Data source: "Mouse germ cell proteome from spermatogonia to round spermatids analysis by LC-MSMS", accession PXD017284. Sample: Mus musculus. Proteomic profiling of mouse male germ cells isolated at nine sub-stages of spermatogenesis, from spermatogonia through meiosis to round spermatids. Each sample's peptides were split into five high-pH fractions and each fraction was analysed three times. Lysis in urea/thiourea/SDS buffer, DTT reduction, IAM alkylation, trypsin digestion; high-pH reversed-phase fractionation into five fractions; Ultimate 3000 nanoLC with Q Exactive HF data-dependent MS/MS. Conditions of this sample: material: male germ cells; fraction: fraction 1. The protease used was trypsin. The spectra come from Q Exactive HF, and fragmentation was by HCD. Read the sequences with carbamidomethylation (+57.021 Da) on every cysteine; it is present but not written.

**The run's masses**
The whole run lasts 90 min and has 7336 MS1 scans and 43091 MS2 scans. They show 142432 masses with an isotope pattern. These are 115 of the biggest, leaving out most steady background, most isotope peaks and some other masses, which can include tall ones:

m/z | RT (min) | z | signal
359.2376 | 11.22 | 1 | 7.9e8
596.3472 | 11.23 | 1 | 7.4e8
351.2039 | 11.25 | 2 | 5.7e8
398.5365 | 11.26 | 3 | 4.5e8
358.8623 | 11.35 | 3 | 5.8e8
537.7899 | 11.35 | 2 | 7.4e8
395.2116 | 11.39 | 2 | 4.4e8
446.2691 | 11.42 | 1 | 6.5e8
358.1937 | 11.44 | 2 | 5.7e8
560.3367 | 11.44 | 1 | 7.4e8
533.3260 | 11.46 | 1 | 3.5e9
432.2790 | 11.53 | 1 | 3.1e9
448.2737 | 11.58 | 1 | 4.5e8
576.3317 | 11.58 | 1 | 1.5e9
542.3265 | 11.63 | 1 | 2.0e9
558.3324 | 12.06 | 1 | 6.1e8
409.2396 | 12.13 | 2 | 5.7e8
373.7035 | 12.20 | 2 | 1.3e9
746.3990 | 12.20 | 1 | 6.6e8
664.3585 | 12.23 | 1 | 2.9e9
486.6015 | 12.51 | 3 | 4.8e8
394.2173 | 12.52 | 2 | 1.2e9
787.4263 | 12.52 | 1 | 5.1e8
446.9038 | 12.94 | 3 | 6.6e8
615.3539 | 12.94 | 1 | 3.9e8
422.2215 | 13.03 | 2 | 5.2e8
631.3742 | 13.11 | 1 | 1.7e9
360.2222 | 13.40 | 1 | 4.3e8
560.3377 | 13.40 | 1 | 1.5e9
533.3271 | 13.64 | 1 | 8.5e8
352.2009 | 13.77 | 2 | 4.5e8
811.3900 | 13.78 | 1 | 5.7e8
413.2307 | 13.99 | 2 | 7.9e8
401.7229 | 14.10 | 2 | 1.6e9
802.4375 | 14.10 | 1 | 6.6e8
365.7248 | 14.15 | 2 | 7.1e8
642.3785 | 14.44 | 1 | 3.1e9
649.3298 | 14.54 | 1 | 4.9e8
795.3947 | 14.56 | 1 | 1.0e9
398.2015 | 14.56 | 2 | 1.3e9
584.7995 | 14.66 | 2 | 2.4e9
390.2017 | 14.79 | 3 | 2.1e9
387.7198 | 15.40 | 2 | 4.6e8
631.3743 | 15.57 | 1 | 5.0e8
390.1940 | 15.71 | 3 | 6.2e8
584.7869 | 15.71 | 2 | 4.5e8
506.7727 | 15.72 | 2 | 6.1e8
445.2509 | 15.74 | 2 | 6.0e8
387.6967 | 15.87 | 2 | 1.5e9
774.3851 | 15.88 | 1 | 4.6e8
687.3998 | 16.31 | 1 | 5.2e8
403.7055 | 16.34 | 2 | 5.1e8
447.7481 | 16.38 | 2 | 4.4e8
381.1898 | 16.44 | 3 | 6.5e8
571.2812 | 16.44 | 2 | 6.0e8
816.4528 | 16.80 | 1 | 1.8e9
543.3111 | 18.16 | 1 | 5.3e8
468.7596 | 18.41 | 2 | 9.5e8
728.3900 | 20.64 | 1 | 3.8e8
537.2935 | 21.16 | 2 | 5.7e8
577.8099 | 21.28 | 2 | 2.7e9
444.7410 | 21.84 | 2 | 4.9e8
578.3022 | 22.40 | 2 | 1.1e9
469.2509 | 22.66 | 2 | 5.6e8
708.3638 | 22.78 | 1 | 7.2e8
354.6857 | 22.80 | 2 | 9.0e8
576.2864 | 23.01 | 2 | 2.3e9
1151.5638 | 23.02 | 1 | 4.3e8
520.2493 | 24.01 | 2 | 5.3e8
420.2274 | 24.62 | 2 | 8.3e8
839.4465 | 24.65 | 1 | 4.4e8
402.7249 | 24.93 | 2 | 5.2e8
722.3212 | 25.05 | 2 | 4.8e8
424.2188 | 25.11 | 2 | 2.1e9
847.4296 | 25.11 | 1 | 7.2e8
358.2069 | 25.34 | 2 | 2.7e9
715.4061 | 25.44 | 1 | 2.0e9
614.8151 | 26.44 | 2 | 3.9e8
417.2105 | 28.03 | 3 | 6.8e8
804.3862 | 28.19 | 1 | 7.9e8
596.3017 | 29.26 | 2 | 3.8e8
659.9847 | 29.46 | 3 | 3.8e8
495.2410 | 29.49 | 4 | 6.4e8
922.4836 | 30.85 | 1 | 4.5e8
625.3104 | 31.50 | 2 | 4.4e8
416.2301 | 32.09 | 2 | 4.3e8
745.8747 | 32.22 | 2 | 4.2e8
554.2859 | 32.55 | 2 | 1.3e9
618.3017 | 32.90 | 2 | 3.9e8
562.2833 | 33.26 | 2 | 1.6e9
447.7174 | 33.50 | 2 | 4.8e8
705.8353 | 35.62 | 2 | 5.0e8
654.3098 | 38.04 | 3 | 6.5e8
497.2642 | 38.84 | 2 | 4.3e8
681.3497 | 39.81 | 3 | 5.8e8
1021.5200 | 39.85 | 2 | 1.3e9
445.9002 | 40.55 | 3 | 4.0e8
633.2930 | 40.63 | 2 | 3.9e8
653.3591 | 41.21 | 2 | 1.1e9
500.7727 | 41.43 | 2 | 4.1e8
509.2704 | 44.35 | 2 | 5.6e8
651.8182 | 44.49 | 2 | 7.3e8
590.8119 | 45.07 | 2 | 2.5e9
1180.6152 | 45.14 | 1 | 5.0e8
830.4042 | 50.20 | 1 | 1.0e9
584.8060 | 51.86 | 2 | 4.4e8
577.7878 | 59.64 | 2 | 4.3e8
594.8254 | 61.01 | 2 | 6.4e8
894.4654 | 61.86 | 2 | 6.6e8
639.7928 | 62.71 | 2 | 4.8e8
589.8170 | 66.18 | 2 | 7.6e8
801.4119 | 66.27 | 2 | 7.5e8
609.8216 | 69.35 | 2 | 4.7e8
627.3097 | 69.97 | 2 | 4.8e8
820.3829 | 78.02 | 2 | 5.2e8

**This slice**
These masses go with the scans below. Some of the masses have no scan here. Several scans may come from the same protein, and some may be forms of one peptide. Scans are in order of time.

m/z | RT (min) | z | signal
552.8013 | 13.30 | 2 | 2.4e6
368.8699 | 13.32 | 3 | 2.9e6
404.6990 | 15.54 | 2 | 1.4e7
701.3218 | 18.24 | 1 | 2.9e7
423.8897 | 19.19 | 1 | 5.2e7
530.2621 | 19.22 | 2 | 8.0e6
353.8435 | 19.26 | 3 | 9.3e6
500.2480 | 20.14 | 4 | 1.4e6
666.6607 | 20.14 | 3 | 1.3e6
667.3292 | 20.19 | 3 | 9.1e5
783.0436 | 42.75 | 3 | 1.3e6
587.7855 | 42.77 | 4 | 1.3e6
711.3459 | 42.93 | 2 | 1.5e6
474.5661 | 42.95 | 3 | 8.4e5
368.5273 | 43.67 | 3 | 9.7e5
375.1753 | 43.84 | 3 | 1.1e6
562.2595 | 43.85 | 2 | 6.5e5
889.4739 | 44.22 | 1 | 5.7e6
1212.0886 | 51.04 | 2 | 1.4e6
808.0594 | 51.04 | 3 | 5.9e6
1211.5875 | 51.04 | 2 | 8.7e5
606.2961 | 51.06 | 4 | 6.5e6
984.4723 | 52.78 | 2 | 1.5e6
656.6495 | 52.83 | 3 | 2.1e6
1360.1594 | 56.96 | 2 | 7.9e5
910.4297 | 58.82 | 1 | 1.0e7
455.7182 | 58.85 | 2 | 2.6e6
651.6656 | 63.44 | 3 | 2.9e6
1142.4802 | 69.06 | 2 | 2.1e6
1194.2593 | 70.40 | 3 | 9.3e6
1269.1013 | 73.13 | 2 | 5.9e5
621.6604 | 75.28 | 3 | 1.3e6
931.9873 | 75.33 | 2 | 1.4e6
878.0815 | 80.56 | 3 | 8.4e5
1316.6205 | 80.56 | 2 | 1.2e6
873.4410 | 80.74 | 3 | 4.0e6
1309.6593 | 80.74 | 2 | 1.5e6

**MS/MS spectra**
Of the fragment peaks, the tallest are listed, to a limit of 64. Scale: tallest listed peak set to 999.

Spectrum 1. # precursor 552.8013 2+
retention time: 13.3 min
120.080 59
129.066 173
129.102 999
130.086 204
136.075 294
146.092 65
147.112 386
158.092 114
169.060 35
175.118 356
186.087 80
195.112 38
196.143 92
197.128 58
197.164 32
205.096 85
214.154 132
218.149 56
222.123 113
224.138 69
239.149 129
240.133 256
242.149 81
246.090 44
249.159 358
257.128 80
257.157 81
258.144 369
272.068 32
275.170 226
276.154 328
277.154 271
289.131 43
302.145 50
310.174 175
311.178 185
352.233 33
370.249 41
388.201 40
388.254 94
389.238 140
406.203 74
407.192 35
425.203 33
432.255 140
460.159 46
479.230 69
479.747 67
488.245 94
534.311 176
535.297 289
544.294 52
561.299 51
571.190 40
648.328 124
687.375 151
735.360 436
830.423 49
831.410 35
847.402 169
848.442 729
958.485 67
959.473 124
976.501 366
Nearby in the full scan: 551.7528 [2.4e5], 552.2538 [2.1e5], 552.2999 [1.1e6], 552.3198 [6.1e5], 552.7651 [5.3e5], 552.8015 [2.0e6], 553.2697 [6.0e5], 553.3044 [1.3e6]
Sequences that fit:
  KQLSSEGTVR 99%
Protein: E3 ubiquitin-protein ligase makorin-2 (Mkrn2, Q9ERV1)
Explained peaks: y1-NH3 158.092, y1 175.118, b2-H2O 239.149, b2-NH3 240.133, b2 257.157, int. GTV 258.144, b3-H2O 352.233, b3 370.249, y4 432.255, y9-H2O++ 479.747, precursor-NH3++ 544.294, y5 561.299, y6 648.328, y7 735.360, y8-H2O 830.423, b8 831.410, y8 848.442, y9-H2O 958.485, y9-NH3 959.473, y9 976.501

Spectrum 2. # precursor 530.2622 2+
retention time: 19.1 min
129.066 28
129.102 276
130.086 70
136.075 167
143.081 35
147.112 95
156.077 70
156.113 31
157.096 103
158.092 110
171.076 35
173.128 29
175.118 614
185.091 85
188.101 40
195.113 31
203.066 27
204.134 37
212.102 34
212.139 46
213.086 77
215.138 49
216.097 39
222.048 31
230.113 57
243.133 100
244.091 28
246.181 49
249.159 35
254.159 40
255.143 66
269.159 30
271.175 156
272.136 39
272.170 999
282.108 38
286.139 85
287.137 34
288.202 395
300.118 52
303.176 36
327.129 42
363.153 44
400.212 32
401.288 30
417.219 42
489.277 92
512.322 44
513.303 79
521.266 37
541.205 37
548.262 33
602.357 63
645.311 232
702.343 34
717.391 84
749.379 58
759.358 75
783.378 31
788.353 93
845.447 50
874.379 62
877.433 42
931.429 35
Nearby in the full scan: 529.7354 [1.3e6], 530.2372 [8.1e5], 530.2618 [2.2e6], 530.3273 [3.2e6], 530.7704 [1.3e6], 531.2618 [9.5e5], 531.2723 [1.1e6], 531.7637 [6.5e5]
Sequences that fit:
  KTQWEDPR 90%
Protein: E3 ubiquitin-protein ligase NEDD4 (Nedd4, P46935)
Explained peaks: y1-NH3 158.092, y1 175.118, b2-H2O 212.139, y2-H2O 254.159, y2-NH3 255.143, y2 272.170, precursor-H2O++ 521.266, b6 788.353, y7 931.429
Probably mixed in: SPDNPMNQR [z=2] - b2 185.091, b3 300.118, y2 303.176, y3 417.219, y4 548.262, y5 645.311, y6 759.358, y7 874.379

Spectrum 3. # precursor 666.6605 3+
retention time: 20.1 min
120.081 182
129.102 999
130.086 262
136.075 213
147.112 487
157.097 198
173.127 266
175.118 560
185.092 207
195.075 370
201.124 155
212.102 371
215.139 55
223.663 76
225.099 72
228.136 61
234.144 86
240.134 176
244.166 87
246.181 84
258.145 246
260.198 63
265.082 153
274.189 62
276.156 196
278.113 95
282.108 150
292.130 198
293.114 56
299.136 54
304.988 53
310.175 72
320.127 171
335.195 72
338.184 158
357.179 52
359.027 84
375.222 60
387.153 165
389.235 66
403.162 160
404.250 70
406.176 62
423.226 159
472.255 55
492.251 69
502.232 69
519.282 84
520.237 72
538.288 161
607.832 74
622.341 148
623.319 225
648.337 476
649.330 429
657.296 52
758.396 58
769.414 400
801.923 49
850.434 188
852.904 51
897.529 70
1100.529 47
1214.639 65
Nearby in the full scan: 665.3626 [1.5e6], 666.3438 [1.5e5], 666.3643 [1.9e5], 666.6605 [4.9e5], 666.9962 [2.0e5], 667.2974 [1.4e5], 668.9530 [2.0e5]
Sequences that fit:
  NPSPSSDVSTEKPSIHSTK 99%
Protein: Polycomb protein SCMH1 (Scmh1, Q8K214)
Explained peaks: y1-H2O 129.102, y1-NH3 130.086, y1 147.112, b2-NH3 195.075, b2 212.102, b3-NH3 282.108, b3 299.136, y3 335.195, int. SIH 338.184, int. PSSD 387.153, y4 472.255, y11++ 607.832, int. PSIHST 623.319, y14++ 758.396, y7 769.414, y15++ 801.923, y16++ 850.434, y8 897.529, y11 1214.639

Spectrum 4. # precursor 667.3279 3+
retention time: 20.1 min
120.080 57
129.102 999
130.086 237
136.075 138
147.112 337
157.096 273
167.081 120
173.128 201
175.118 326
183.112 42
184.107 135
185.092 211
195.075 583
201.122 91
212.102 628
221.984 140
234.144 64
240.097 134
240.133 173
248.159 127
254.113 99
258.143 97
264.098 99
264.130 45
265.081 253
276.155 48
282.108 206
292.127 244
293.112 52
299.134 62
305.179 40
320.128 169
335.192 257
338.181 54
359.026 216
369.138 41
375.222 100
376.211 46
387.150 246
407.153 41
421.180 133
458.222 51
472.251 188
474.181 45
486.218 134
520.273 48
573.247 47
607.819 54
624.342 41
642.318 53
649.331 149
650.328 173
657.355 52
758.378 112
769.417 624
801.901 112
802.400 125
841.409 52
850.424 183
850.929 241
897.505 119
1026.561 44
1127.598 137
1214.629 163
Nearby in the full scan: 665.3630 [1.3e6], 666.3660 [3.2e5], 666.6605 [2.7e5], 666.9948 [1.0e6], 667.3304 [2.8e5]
Sequences that fit:
  NPSPSSDVSTEKPSIHSTK selected as M+2 99%
Protein: Polycomb protein SCMH1 (Scmh1, Q8K214)
Explained peaks: y1-H2O 129.102, y1-NH3 130.086, y1 147.112, int. PS-CO 157.096, int. PS-H2O 167.081, int. SI-CO 173.128, int. SI-H2O 183.112, a2 184.107, int. PS 185.092, b2-NH3 195.075, int. SI 201.122, b2 212.102, int. EK-H2O 240.133, y2 248.159, int. EK 258.143, b3-NH3 282.108, b3 299.134, y3 335.192, int. SIH 338.181, y7-H2O++ 376.211, int. PSSD 387.150, y4 472.251, int. PSSDV 486.218, int. PSSDVS 573.247, y11++ 607.819, y12++ 657.355, y14++ 758.378, y7 769.417, y15++ 801.901, y15++ iso1 802.400, y16-H2O++ 841.409, y16++ 850.424, y16++ iso1 850.929, y8 897.505, y9 1026.561, y10 1127.598, y11 1214.629

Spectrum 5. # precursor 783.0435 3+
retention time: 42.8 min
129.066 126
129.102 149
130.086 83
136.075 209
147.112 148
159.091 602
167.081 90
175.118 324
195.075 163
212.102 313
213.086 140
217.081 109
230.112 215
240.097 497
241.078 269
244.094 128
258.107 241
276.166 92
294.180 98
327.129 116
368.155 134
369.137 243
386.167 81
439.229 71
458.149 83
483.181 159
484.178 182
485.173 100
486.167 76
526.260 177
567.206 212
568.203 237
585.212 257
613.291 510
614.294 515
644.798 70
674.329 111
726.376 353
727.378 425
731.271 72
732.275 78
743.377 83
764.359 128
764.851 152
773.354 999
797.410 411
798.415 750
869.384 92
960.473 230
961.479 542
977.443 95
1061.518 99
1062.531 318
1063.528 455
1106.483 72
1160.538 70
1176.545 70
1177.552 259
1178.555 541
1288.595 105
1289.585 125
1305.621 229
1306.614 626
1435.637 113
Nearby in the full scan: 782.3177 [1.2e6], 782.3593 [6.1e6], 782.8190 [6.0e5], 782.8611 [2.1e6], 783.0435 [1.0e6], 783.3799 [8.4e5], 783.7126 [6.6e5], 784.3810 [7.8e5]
Sequences that fit:
  EGTLSSPALHGSVLEGAGHAEGDR 60%
  SMSSLQDSRDHATEELGDLKK 10%
Protein: AT-rich interactive domain-containing protein 3A (Arid3a, Q62431), if the peptide is right
Explained peaks (top candidate): y1 175.118, y9 869.384

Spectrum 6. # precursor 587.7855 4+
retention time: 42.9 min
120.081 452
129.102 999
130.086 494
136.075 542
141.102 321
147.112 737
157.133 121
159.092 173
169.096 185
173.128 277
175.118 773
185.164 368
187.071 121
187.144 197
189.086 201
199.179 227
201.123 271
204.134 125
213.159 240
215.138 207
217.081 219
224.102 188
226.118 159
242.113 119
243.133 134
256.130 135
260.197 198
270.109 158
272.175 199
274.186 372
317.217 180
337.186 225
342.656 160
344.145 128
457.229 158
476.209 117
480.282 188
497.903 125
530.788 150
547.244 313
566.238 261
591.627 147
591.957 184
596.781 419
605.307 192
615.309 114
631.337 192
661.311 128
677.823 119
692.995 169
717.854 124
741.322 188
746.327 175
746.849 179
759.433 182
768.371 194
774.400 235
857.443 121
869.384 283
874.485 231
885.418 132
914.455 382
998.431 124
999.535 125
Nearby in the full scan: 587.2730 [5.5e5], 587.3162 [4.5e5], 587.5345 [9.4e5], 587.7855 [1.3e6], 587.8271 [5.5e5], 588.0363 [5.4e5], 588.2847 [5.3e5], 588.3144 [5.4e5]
Sequences that fit:
  EGTLSSPALHGSVLEGAGHAEGDR selected as M+1 90%
Protein: AT-rich interactive domain-containing protein 3A (Arid3a, Q62431)
Explained peaks: y1 175.118, b2 187.071, b3-H2O 270.109, y6++ 342.656, y4 476.209, y15+++ 497.903, y5 547.244, y18+++ 591.627, y18+++ iso1 591.957, y12-H2O++ 596.781, y14++ 677.823, y7 741.322, y9 869.384, y10 998.431

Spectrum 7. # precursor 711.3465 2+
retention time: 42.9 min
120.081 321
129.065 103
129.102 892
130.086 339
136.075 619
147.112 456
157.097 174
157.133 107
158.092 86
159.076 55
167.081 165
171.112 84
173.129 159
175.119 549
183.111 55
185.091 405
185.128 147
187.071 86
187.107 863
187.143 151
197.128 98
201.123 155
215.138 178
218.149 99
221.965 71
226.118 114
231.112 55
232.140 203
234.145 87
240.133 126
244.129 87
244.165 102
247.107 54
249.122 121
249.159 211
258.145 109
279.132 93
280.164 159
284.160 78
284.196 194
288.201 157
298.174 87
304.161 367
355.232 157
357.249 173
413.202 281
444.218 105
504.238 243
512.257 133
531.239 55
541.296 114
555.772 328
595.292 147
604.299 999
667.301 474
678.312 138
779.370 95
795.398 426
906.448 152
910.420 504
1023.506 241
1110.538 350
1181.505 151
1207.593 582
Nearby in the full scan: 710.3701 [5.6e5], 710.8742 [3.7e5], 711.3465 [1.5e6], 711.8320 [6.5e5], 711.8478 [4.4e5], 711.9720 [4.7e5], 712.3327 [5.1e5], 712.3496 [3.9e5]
Sequences that fit:
  DVPSLDKYAEER 99%
Protein: General transcription factor IIH subunit 4 (Gtf2h4, O70422)
Explained peaks: Y immonium 136.075, int. PS-CO 157.097, y1-NH3 158.092, int. PS-H2O 167.081, int. SL-CO 173.129, y1 175.119, int. SL-H2O 183.111, int. PS 185.091, a2 187.107, int. VP 197.128, int. SL 201.123, int. DK 244.129, int. PSL-H2O 280.164, a3 284.160, int. PSL 298.174, y2 304.161, int. PSLD 413.202, y4 504.238, y8++ 512.257, int. PSLDK 541.296, y9++ 555.772, y10-H2O++ 595.292, y10++ 604.299, y5 667.301, y6 795.398, y7 910.420, y8 1023.506, y9 1110.538, y10 1207.593

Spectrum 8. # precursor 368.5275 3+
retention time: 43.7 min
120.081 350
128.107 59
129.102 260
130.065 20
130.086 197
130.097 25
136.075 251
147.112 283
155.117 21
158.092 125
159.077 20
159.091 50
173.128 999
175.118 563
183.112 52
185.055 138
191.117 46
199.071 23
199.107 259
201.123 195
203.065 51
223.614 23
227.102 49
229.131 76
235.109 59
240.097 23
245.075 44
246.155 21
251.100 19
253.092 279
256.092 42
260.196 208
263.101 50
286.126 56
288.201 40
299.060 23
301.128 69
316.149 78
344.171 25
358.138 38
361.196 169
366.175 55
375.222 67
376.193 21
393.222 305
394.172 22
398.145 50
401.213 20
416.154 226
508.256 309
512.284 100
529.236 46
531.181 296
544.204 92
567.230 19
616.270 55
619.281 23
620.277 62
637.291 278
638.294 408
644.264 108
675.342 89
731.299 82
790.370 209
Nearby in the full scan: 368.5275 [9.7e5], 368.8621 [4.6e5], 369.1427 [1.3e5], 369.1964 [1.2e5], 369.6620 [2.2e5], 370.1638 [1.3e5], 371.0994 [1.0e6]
Sequences that fit:
  ISLDYHDIK 99%
Protein: Intermembrane lipid transfer protein VPS13C (Vps13c, Q8BX70)
Explained peaks: y1-H2O 129.102, y1-NH3 130.086, Y immonium 136.075, y1 147.112, a2 173.128, b2-H2O 183.112, b2 201.123, y2 260.196, int. SLD 316.149, int. HDI 366.175, y3 375.222, int. DYH 416.154, y4 512.284, int. LDYH 529.236, int. DYHD 531.181, y5 675.342, y6 790.370

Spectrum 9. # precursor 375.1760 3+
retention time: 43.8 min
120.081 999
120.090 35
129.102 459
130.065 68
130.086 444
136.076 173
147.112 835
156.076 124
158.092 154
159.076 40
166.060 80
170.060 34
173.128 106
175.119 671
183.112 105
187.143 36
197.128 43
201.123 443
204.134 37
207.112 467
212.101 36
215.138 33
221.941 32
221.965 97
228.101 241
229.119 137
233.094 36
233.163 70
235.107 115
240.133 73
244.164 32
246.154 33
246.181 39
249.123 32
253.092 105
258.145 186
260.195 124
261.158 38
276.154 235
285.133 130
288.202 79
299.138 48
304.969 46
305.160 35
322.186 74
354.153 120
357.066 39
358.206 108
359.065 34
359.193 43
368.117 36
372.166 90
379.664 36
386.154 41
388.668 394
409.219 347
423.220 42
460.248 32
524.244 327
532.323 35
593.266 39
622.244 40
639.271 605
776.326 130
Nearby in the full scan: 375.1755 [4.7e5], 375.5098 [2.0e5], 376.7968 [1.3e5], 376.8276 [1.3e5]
Sequences that fit:
  LSFHN(deam)DSFR 99%
Protein: Intermembrane lipid transfer protein VPS13C (Vps13c, Q8BX70)
Explained peaks: F immonium 120.081, y1-NH3 158.092, a2 173.128, y1 175.119, b2-H2O 183.112, b2 201.123, int. SF-CO 207.112, int. SF 235.107, int. HN(deam) 253.092, int. FH 285.133, y2-NH3 305.160, y2 322.186, int. SFH-H2O 354.153, int. HN(deam)D 368.117, int. SFH 372.166, y6-H2O++ 379.664, y6++ 388.668, y3 409.219, y4 524.244, y5-NH3 622.244, y5 639.271, y6 776.326

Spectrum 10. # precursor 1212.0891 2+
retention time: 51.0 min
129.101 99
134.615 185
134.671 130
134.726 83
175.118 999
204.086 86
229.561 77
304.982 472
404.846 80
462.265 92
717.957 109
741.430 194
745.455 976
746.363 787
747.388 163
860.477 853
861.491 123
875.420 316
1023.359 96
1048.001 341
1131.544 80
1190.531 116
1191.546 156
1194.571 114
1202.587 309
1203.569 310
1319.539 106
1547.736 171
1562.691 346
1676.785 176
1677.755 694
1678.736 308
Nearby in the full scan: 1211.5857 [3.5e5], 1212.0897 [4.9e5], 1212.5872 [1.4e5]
Sequences that fit:
  VIDRFDEGEEEKDDLAVSSIR selected as M+1 90%
Protein: Protein AATF (Aatf, Q9JKX4)
Explained peaks: y1 175.118, y4 462.265, y7 745.455, y8 860.477, b7 875.420, y18++ 1048.001, b10 1190.531, precursor-H2O++ 1202.587, y14 1547.736, b13 1562.691, y15 1676.785

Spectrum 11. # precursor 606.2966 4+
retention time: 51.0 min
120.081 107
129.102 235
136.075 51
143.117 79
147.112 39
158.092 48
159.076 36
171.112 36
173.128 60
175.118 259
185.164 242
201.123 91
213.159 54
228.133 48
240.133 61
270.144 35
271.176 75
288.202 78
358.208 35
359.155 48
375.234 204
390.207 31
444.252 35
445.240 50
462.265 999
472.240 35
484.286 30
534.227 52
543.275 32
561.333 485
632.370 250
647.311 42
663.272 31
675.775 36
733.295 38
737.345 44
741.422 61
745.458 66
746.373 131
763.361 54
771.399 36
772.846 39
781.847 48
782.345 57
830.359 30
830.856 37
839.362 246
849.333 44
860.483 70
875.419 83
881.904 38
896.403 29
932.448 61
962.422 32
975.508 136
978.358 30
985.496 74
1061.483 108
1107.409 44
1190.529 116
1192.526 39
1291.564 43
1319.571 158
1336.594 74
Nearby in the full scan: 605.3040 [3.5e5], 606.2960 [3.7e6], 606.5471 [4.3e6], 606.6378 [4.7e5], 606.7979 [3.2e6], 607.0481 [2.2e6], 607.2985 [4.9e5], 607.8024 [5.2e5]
Sequences that fit:
  VIDRFDEGEEEKDDLAVSSIR 99%
Protein: Protein AATF (Aatf, Q9JKX4)
Explained peaks: F immonium 120.081, int. AV-CO 143.117, y1-NH3 158.092, int. AV 171.112, int. SI-CO 173.128, y1 175.118, a2 185.164, int. SI 201.123, b2 213.159, y2-NH3 271.176, y2 288.202, y3-NH3 358.208, int. KDD 359.155, y3 375.234, y4-H2O 444.252, y4-NH3 445.240, y4 462.265, int. KDDL 472.240, b4 484.286, int. DRFD 534.227, y5 561.333, y6 632.370, y19+++ 737.345, y7 745.458, b13-H2O++ 772.846, b13++ 781.847, b13++ iso1 782.345, b14-H2O++ 830.359, b14-NH3++ 830.856, b14++ 839.362, y8 860.483, b7 875.419, b8 932.448, y9 975.508, b9 1061.483, b10 1190.529, b11 1319.571

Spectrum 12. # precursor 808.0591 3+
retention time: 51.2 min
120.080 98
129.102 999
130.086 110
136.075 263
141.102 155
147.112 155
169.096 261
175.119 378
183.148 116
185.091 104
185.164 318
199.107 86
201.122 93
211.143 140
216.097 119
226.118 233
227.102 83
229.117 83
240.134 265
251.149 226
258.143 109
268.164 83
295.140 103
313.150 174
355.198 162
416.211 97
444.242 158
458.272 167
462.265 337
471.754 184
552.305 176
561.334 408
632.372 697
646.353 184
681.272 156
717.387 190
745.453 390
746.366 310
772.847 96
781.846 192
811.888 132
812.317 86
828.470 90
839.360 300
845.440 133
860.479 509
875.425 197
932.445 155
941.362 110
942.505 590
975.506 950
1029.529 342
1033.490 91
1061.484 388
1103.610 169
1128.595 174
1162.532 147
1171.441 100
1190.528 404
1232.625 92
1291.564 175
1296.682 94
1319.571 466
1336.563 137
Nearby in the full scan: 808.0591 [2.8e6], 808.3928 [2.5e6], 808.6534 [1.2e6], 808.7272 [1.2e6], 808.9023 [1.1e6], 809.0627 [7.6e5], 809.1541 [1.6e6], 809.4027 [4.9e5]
The same neutral mass as scan 11, at another charge and at about the same time. Recurring here: that scan's b14++, y1, y4, y5, y6, y7, y8 and y9.
Sequences that fit:
  VIDRFDEGEEEKDDLAVSSIR 99%
Protein: Protein AATF (Aatf, Q9JKX4)
Explained peaks: F immonium 120.080, y1 175.119, a2 185.164, int. SI 201.122, int. ID 229.117, int. EK-H2O 240.134, int. EK 258.143, y4 462.265, y10++ 552.305, y5 561.334, y6 632.372, y7 745.453, b13-H2O++ 772.847, b13++ 781.846, b14++ 839.360, y8 860.479, b7 875.425, b8 932.445, y9 975.506, a9 1033.490, b9 1061.484, y10 1103.610, a10 1162.532, b10 1190.528, b11 1319.571

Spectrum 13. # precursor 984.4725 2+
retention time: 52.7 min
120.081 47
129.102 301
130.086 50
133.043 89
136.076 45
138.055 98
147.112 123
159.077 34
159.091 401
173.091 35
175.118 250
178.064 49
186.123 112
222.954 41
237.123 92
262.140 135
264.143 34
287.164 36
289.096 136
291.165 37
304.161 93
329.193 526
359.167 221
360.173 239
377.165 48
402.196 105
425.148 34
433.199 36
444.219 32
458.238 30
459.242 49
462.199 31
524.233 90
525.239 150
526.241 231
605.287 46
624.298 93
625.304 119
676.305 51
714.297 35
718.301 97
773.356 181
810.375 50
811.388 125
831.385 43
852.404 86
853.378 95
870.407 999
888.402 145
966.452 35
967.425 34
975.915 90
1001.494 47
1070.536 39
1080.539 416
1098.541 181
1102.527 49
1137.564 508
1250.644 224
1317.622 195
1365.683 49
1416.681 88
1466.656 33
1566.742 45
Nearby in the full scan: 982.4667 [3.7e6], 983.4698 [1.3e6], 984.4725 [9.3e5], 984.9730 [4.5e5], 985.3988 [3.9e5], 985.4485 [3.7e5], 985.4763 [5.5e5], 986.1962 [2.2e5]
Sequences that fit:
  GKTDSNDLGPLPPGWEER 98%
Protein: E3 ubiquitin-protein ligase NEDD4 (Nedd4, P46935)
Explained peaks: W immonium 159.091, y1 175.118, b2 186.123, y2 304.161, b4 402.196, y3 433.199, y5 676.305, b7 718.301, y6 773.356, b8 831.385, y7-H2O 852.404, y7-NH3 853.378, y7 870.407, b9 888.402, y8-NH3 966.452, y9 1080.539, b11 1098.541, y10 1137.564, y11 1250.644, y12 1365.683, y14 1566.742

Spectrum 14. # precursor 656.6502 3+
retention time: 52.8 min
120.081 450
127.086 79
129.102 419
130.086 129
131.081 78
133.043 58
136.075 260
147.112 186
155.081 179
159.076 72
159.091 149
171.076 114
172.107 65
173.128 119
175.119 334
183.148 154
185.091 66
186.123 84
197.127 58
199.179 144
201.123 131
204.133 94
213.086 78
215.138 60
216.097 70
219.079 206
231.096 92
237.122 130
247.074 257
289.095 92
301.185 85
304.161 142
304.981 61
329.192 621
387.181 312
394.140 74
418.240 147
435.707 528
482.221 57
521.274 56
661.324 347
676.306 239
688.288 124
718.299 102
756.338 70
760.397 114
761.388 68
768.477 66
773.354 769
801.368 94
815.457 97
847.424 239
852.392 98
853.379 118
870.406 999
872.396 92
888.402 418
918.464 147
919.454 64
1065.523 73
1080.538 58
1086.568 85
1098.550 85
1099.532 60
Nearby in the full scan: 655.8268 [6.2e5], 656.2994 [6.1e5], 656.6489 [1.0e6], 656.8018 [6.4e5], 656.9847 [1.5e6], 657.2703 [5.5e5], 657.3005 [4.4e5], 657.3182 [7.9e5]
The same neutral mass as scan 13, in a different charge state and at about the same time. Shared peaks include scan 13's b7, b9, y1, y2, y5, y6, y7 and y9.
Sequences that fit:
  GKTDSNDLGPLPPGWEER 90%
Protein: E3 ubiquitin-protein ligase NEDD4 (Nedd4, P46935)
Explained peaks: int. GP-CO 127.086, int. GP 155.081, W immonium 159.091, y1 175.119, b2 186.123, y2 304.161, y6++ 387.181, y7++ 435.707, y5 676.306, b7 718.299, y6 773.354, y7-H2O 852.392, y7-NH3 853.379, y7 870.406, b9 888.402, y9 1080.538

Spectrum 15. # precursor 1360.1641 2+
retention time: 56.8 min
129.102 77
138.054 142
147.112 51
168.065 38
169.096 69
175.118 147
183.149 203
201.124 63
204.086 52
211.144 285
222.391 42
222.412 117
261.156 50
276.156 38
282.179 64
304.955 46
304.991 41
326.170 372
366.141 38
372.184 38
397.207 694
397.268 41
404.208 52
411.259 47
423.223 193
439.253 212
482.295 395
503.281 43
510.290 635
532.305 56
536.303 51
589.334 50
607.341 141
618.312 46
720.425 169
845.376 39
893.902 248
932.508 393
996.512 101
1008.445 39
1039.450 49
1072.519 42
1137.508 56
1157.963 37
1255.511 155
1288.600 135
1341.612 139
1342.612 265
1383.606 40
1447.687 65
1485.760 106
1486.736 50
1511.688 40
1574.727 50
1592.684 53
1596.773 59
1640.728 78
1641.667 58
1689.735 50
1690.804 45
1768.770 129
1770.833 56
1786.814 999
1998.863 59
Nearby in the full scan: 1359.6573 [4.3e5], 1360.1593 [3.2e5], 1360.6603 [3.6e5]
Sequences that fit:
  APLDIPIPDPPPKDDEMETDKQEK selected as M+1 99%
Protein: Proteasome activator complex subunit 2 (Psme2, P97372)
Explained peaks: y1-H2O 129.102, y1 147.112, b2 169.096, int. PL-CO 183.149, int. PL 211.144, y2 276.156, b3 282.179, int. PLD 326.170, int. DKQ 372.184, b4 397.207, y3 404.208, int. PIPD 423.223, int. PLDI 439.253, a5 482.295, b5 510.290, y4 532.305, int. PLDIP 536.303, b6-H2O 589.334, b6 607.341, b7 720.425, y14++ 845.376, y15++ 893.902, b9 932.508, y8 1008.445, y9 1137.508, y13-H2O 1574.727, y13 1592.684, y14 1689.735, y15-H2O 1768.770, y15 1786.814, y17 1998.863

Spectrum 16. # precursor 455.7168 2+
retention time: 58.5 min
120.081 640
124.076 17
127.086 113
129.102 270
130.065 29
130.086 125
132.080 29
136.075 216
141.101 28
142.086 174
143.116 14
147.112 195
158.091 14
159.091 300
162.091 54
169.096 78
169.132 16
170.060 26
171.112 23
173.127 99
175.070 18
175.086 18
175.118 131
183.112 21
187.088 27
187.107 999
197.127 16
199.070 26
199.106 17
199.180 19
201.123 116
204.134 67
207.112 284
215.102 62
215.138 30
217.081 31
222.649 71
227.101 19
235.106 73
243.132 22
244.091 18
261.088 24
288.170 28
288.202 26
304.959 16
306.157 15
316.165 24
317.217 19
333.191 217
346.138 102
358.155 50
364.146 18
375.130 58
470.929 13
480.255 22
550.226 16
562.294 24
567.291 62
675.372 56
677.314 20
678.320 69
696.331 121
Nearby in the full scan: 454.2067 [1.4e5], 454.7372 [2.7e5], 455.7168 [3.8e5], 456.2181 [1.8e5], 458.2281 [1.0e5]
Sequences that fit:
  DVESFWK 98%
Protein: Polycomb protein SCMH1 (Scmh1, Q8K214)
Explained peaks: F immonium 120.081, y1-H2O 129.102, y1-NH3 130.086, y1 147.112, W immonium 159.091, a2 187.107, int. ES-H2O 199.070, int. SF-CO 207.112, b2 215.102, int. ES 217.081, int. SF 235.106, y2-NH3 316.165, y2 333.191, y3 480.255, int. ESFW 550.226, y4 567.291, y5-H2O 678.320, y5 696.331

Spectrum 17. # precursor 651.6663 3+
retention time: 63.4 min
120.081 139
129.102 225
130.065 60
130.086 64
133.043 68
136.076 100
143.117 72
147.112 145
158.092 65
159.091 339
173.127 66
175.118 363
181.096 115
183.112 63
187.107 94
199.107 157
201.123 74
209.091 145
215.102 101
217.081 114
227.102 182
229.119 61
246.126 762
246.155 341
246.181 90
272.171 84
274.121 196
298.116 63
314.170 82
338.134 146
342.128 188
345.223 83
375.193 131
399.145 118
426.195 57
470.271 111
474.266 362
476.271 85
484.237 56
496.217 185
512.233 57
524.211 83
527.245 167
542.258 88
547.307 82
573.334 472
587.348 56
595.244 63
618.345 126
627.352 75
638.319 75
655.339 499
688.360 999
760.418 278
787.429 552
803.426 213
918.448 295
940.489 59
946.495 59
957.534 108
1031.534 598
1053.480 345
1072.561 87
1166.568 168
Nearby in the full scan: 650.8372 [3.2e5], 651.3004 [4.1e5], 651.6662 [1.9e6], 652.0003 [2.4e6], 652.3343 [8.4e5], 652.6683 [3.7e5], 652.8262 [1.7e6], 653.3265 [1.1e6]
Sequences that fit:
  KPDSNLPEDGLVDVVEAR 99%
Protein: UPF0489 protein C5orf22 homolog (Q8BGC1)
Explained peaks: y1-NH3 158.092, y1 175.118, int. VD-CO 187.107, int. PE-CO 199.107, int. VE-CO 201.123, int. PE-H2O 209.091, int. VD 215.102, int. PE 227.102, int. VE 229.119, y2 246.155, int. VDV 314.170, int. PED 342.128, y3 375.193, y4 474.266, int. PEDGL 512.233, b10++ 527.245, b5 542.258, y5 573.334, b6-NH3 638.319, b6 655.339, y6 688.360, y7 787.429, y9 957.534, b10 1053.480, y10 1072.561, b11 1166.568

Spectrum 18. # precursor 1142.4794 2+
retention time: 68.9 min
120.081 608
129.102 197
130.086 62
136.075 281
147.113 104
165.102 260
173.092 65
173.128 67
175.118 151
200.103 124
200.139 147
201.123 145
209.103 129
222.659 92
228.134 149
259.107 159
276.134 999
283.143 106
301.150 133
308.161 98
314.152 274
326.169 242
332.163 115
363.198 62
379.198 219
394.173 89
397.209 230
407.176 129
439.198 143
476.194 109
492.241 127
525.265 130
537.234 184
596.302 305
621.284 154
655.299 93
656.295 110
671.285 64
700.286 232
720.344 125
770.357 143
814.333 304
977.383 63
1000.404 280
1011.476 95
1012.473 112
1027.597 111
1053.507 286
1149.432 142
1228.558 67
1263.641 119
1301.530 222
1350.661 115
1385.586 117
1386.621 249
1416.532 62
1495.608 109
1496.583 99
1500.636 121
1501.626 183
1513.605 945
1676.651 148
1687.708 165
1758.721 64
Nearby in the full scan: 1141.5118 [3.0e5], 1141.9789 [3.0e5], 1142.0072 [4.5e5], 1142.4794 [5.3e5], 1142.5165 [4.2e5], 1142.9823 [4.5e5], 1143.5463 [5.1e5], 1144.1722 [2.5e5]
Sequences that fit:
  FQMSLYPDATEGENYGDMSK selected as M+1 99%
Protein: Intermembrane lipid transfer protein VPS13C (Vps13c, Q8BX70)
Explained peaks: F immonium 120.081, y1-H2O 129.102, y1-NH3 130.086, Y immonium 136.075, y1 147.113, int. AT 173.092, int. SL-CO 173.128, int. SL 201.123, b2-NH3 259.107, b2 276.134, int. MSL-H2O 314.152, int. MSL 332.163, b3 407.176, b4-H2O 476.194, y5 537.234, y6 700.286, b6 770.357, y7 814.333, y9 1000.404, y12 1301.530, y13 1416.532, y14-H2O 1495.608, y14-NH3 1496.583, y14 1513.605, y15 1676.651

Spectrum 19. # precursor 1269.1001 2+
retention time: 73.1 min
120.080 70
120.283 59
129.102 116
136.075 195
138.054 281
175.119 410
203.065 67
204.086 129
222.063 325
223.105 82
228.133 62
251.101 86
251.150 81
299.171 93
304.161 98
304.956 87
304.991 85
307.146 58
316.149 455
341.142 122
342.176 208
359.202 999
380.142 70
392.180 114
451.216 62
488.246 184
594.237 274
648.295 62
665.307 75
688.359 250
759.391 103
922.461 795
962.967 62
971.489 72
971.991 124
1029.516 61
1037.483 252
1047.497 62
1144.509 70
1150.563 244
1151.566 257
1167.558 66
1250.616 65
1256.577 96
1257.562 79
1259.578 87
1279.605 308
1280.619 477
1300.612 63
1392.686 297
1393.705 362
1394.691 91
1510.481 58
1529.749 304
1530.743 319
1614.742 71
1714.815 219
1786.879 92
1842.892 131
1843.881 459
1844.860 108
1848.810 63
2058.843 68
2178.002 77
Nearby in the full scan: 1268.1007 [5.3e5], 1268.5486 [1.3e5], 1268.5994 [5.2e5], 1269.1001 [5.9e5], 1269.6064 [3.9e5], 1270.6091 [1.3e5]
Sequences that fit:
  SDIYDVGAGQHLELDYASLEPSR selected as M+2 98%
Protein: Intermembrane lipid transfer protein VPS13C (Vps13c, Q8BX70)
Explained peaks: Y immonium 136.075, y1 175.119, b2 203.065, int. VGA 228.133, int. HL 251.150, b3 316.149, y3-NH3 342.176, y3 359.202, int. DIY 392.180, y4 488.246, b5 594.237, y6 688.359, y7 759.391, y8 922.461, y18-NH3++ 962.967, y18++ 971.489, y18++ iso1 971.991, y9 1037.483, y10 1150.563, y10 iso1 1151.566, b12 1256.577, precursor-NH3++ 1259.578, y11 1279.605, y11 iso1 1280.619, y12 1392.686, y13 1529.749, y13 iso1 1530.743, y15 1714.815, y17 1842.892, y17 iso1 1843.881

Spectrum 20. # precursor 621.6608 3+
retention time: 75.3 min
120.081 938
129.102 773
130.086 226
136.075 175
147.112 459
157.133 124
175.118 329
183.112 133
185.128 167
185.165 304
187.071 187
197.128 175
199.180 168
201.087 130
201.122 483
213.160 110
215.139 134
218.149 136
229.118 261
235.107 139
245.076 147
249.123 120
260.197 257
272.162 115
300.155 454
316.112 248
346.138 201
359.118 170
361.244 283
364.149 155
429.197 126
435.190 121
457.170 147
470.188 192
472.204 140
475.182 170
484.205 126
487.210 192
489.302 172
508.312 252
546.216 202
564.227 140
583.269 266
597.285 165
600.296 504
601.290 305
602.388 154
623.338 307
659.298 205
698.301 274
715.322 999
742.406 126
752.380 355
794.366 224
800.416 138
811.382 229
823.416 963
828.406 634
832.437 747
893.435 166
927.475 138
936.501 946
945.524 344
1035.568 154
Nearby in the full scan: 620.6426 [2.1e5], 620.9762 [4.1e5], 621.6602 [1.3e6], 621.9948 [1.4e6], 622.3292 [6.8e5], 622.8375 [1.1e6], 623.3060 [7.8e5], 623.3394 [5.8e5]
Sequences that fit:
  DIKDENIVIAEDFTIK 99%
Protein: PAS domain-containing serine/threonine-protein kinase (Pask, Q8CEE6)
Explained peaks: F immonium 120.081, y1-H2O 129.102, y1-NH3 130.086, y1 147.112, int. IA-CO 157.133, int. IA 185.128, int. IV-CO 185.165, int. TI-H2O 197.128, int. AE 201.087, a2 201.122, int. IV 213.160, int. TI 215.139, b2 229.118, int. DE 245.076, int. FT 249.123, y2 260.197, int. AED 316.112, int. DFT-H2O 346.138, int. DEN 359.118, y3 361.244, int. DFT 364.149, int. IAED 429.197, int. DENI 472.204, int. KDEN 487.210, y4 508.312, b5-H2O 583.269, y5 623.338, b6-NH3 698.301, b6 715.322, y6 752.380, a7 800.416, b7-NH3 811.382, y7 823.416, b7 828.406, b8 927.475, y8 936.501, y9 1035.568

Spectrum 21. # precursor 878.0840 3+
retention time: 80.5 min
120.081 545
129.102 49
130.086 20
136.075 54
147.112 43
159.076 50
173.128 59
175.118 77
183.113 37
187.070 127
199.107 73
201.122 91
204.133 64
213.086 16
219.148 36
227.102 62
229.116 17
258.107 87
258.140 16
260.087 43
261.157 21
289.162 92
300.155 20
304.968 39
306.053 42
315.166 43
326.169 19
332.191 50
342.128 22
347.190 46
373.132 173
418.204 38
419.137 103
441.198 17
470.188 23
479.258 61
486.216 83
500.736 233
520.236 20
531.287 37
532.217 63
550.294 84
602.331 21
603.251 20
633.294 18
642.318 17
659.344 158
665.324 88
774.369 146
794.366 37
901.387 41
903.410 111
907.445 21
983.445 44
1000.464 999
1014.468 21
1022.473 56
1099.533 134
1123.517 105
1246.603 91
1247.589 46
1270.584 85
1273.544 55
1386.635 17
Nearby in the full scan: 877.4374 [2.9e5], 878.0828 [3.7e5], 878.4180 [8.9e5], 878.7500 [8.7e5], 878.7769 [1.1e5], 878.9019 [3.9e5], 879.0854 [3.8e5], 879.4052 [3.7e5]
Sequences that fit:
  VTSTDSYFLSDGLFVPEDQLENR 99%
Protein: UPF0489 protein C5orf22 homolog (Q8BGC1)
Explained peaks: F immonium 120.081, Y immonium 136.075, a2 173.128, y1 175.118, b2-H2O 183.113, int. PE-CO 199.107, b2 201.122, int. PE 227.102, int. SDG 260.087, int. FL 261.157, y2 289.162, int. VPE 326.169, int. PED 342.128, int. EDQ 373.132, y3 418.204, int. VPED 441.198, int. PEDQ 470.188, b5-H2O 486.216, y8++ 500.736, y4 531.287, y5-NH3 642.318, y5 659.344, y6 774.369, b8 901.387, y7 903.410, y8-NH3 983.445, y8 1000.464, b9 1014.468, y9 1099.533, y10 1246.603, b12 1273.544, b13 1386.635

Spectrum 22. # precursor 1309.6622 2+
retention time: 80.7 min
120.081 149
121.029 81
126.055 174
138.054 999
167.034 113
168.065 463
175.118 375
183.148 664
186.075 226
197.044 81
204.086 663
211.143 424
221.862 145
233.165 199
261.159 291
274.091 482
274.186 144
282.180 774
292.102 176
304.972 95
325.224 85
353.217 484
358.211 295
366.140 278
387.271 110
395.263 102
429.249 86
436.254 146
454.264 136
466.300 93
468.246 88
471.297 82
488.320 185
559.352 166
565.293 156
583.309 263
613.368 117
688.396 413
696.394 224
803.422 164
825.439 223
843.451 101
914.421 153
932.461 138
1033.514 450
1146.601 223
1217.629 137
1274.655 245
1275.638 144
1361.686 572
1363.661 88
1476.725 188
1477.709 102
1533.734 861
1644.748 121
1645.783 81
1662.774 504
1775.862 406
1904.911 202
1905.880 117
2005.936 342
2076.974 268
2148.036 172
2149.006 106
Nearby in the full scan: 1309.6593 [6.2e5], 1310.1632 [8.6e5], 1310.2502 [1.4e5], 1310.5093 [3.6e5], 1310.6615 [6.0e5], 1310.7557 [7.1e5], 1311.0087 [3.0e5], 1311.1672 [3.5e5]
Sequences that fit:
  LFPIAATELEGDSGAITEDEATLVR 99%
Protein: Phosphorylase b kinase gamma catalytic chain, liver/testis isoform (Phkg2, Q9DB30)
Explained peaks: F immonium 120.081, y1 175.118, int. PI-CO 183.148, int. PI 211.143, a2 233.165, b2 261.159, y2 274.186, int. PIA 282.180, int. PIAA 353.217, b3 358.211, y3 387.271, int. FPIA 429.249, int. PIAAT 454.264, b4 471.297, y4 488.320, y5 559.352, int. PIAATE 583.309, b6 613.368, y6 688.396, y7 803.422, b8-H2O 825.439, b8 843.451, y8 932.461, y9 1033.514, y10 1146.601, y11 1217.629, y12 1274.655, y13 1361.686, y14 1476.725, y15 1533.734, y16-H2O 1644.748, y16 1662.774, y17 1775.862, y18 1904.911, y19 2005.936, y20 2076.974, y21 2148.036

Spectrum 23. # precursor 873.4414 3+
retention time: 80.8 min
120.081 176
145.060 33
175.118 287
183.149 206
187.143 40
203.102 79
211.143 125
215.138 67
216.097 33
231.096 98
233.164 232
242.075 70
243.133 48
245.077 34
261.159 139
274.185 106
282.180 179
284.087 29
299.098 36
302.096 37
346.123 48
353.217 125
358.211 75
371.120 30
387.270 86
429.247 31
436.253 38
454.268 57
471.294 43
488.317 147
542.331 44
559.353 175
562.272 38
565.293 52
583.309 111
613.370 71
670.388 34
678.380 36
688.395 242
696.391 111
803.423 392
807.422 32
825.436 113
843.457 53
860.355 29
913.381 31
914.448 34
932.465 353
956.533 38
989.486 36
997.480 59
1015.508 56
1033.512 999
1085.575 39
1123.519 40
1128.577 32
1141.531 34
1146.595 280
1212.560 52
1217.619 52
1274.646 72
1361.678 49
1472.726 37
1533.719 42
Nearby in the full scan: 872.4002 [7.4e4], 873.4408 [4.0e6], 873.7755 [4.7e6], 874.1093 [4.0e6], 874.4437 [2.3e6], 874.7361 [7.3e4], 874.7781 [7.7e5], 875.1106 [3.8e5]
Same neutral mass as scan 22, in a different charge state and at about the same time. Shared peaks include scan 22's y7, y8, y9, y10, y11, y12, y13 and y15.
Sequences that fit:
  LFPIAATELEGDSGAITEDEATLVR 99%
Protein: Phosphorylase b kinase gamma catalytic chain, liver/testis isoform (Phkg2, Q9DB30)
Explained peaks: F immonium 120.081, int. SG 145.060, y1 175.118, int. PI-CO 183.149, int. IT-CO 187.143, int. TE-CO 203.102, int. PI 211.143, int. IT 215.138, int. SGA 216.097, int. TE 231.096, a2 233.164, int. EL 243.133, int. ED 245.077, b2 261.159, y2 274.185, int. PIA 282.180, int. EGD-H2O 284.087, int. EGD 302.096, int. TED 346.123, int. PIAA 353.217, b3 358.211, y3 387.270, int. FPIA 429.247, b4 471.294, y4 488.317, b5 542.331, y5 559.353, y10-NH3++ 565.293, int. PIAATE 583.309, b6 613.370, y6-H2O 670.388, y6 688.395, y7 803.423, b8 843.457, y8-H2O 914.448, y8 932.465, b9 956.533, y9-H2O 1015.508, y9 1033.512, b10 1085.575, y10-H2O 1128.577, y10 1146.595, y11 1217.619, y12 1274.646, y13 1361.678, b15 1472.726, y15 1533.719

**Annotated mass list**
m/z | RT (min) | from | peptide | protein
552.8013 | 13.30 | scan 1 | KQLSSEGTVR | Mkrn2
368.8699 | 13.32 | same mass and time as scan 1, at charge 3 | KQLSSEGTVR | Mkrn2
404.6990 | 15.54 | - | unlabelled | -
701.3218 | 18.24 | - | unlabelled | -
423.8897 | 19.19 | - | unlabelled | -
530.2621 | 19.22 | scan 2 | KTQWEDPR | Nedd4
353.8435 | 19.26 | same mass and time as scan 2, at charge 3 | KTQWEDPR | Nedd4
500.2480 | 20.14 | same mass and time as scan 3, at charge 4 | NPSPSSDVSTEKPSIHSTK | Scmh1
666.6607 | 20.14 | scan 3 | NPSPSSDVSTEKPSIHSTK | Scmh1
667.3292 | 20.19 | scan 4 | NPSPSSDVSTEKPSIHSTK selected as M+2 | Scmh1
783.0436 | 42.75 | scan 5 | EGTLSSPALHGSVLEGAGHAEGDR (uncertain) | Arid3a, if the peptide is right
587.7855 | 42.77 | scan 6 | EGTLSSPALHGSVLEGAGHAEGDR selected as M+1 | Arid3a
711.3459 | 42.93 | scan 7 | DVPSLDKYAEER | Gtf2h4
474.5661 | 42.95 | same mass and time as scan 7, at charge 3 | DVPSLDKYAEER | Gtf2h4
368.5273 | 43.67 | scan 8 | ISLDYHDIK | Vps13c
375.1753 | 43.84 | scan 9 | LSFHN(deam)DSFR | Vps13c
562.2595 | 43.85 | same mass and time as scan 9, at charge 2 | LSFHN(deam)DSFR | Vps13c
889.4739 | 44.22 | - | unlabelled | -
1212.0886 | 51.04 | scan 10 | VIDRFDEGEEEKDDLAVSSIR selected as M+1 | Aatf
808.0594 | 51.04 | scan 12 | VIDRFDEGEEEKDDLAVSSIR | Aatf
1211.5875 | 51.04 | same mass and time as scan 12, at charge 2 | VIDRFDEGEEEKDDLAVSSIR | Aatf
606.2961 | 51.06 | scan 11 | VIDRFDEGEEEKDDLAVSSIR | Aatf
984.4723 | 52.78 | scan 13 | GKTDSNDLGPLPPGWEER | Nedd4
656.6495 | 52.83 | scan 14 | GKTDSNDLGPLPPGWEER | Nedd4
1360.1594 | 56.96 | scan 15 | APLDIPIPDPPPKDDEMETDKQEK selected as M+1 | Psme2
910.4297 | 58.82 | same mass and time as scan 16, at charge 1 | DVESFWK | Scmh1
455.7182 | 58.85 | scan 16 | DVESFWK | Scmh1
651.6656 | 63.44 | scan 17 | KPDSNLPEDGLVDVVEAR | UPF0489 protein C5orf22 homolog (Q8BGC1)
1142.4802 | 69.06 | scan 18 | FQMSLYPDATEGENYGDMSK selected as M+1 | Vps13c
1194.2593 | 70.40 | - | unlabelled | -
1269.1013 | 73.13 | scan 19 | SDIYDVGAGQHLELDYASLEPSR selected as M+2 | Vps13c
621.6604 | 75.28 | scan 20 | DIKDENIVIAEDFTIK | Pask
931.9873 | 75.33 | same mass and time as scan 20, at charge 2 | DIKDENIVIAEDFTIK | Pask
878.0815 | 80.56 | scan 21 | VTSTDSYFLSDGLFVPEDQLENR | UPF0489 protein C5orf22 homolog (Q8BGC1)
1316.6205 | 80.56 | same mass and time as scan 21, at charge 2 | VTSTDSYFLSDGLFVPEDQLENR | UPF0489 protein C5orf22 homolog (Q8BGC1)
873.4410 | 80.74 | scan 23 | LFPIAATELEGDSGAITEDEATLVR | Phkg2
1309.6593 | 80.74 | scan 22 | LFPIAATELEGDSGAITEDEATLVR | Phkg2

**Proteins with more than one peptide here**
- Scans 2, 13 and 14: 2 peptides of E3 ubiquitin-protein ligase NEDD4 (Nedd4, P46935). These scans cover residues 452-469 and 485-492 of its 887 residues.
- Scans 3, 4 and 16: 2 peptides of Polycomb protein SCMH1 (Scmh1, Q8K214). These scans cover residues 244-262 and 564-570 of its 706 residues.
- Scans 8, 9, 18 and 19: 4 peptides of Intermembrane lipid transfer protein VPS13C (Vps13c, Q8BX70). These scans cover residues 961-969, 1669-1688, 1955-1963 and 2446-2468 of its 3748 residues.
- Scans 17 and 21: 2 peptides of UPF0489 protein C5orf22 homolog (Q8BGC1). These scans cover residues 127-149 and 282-299 of its 442 residues.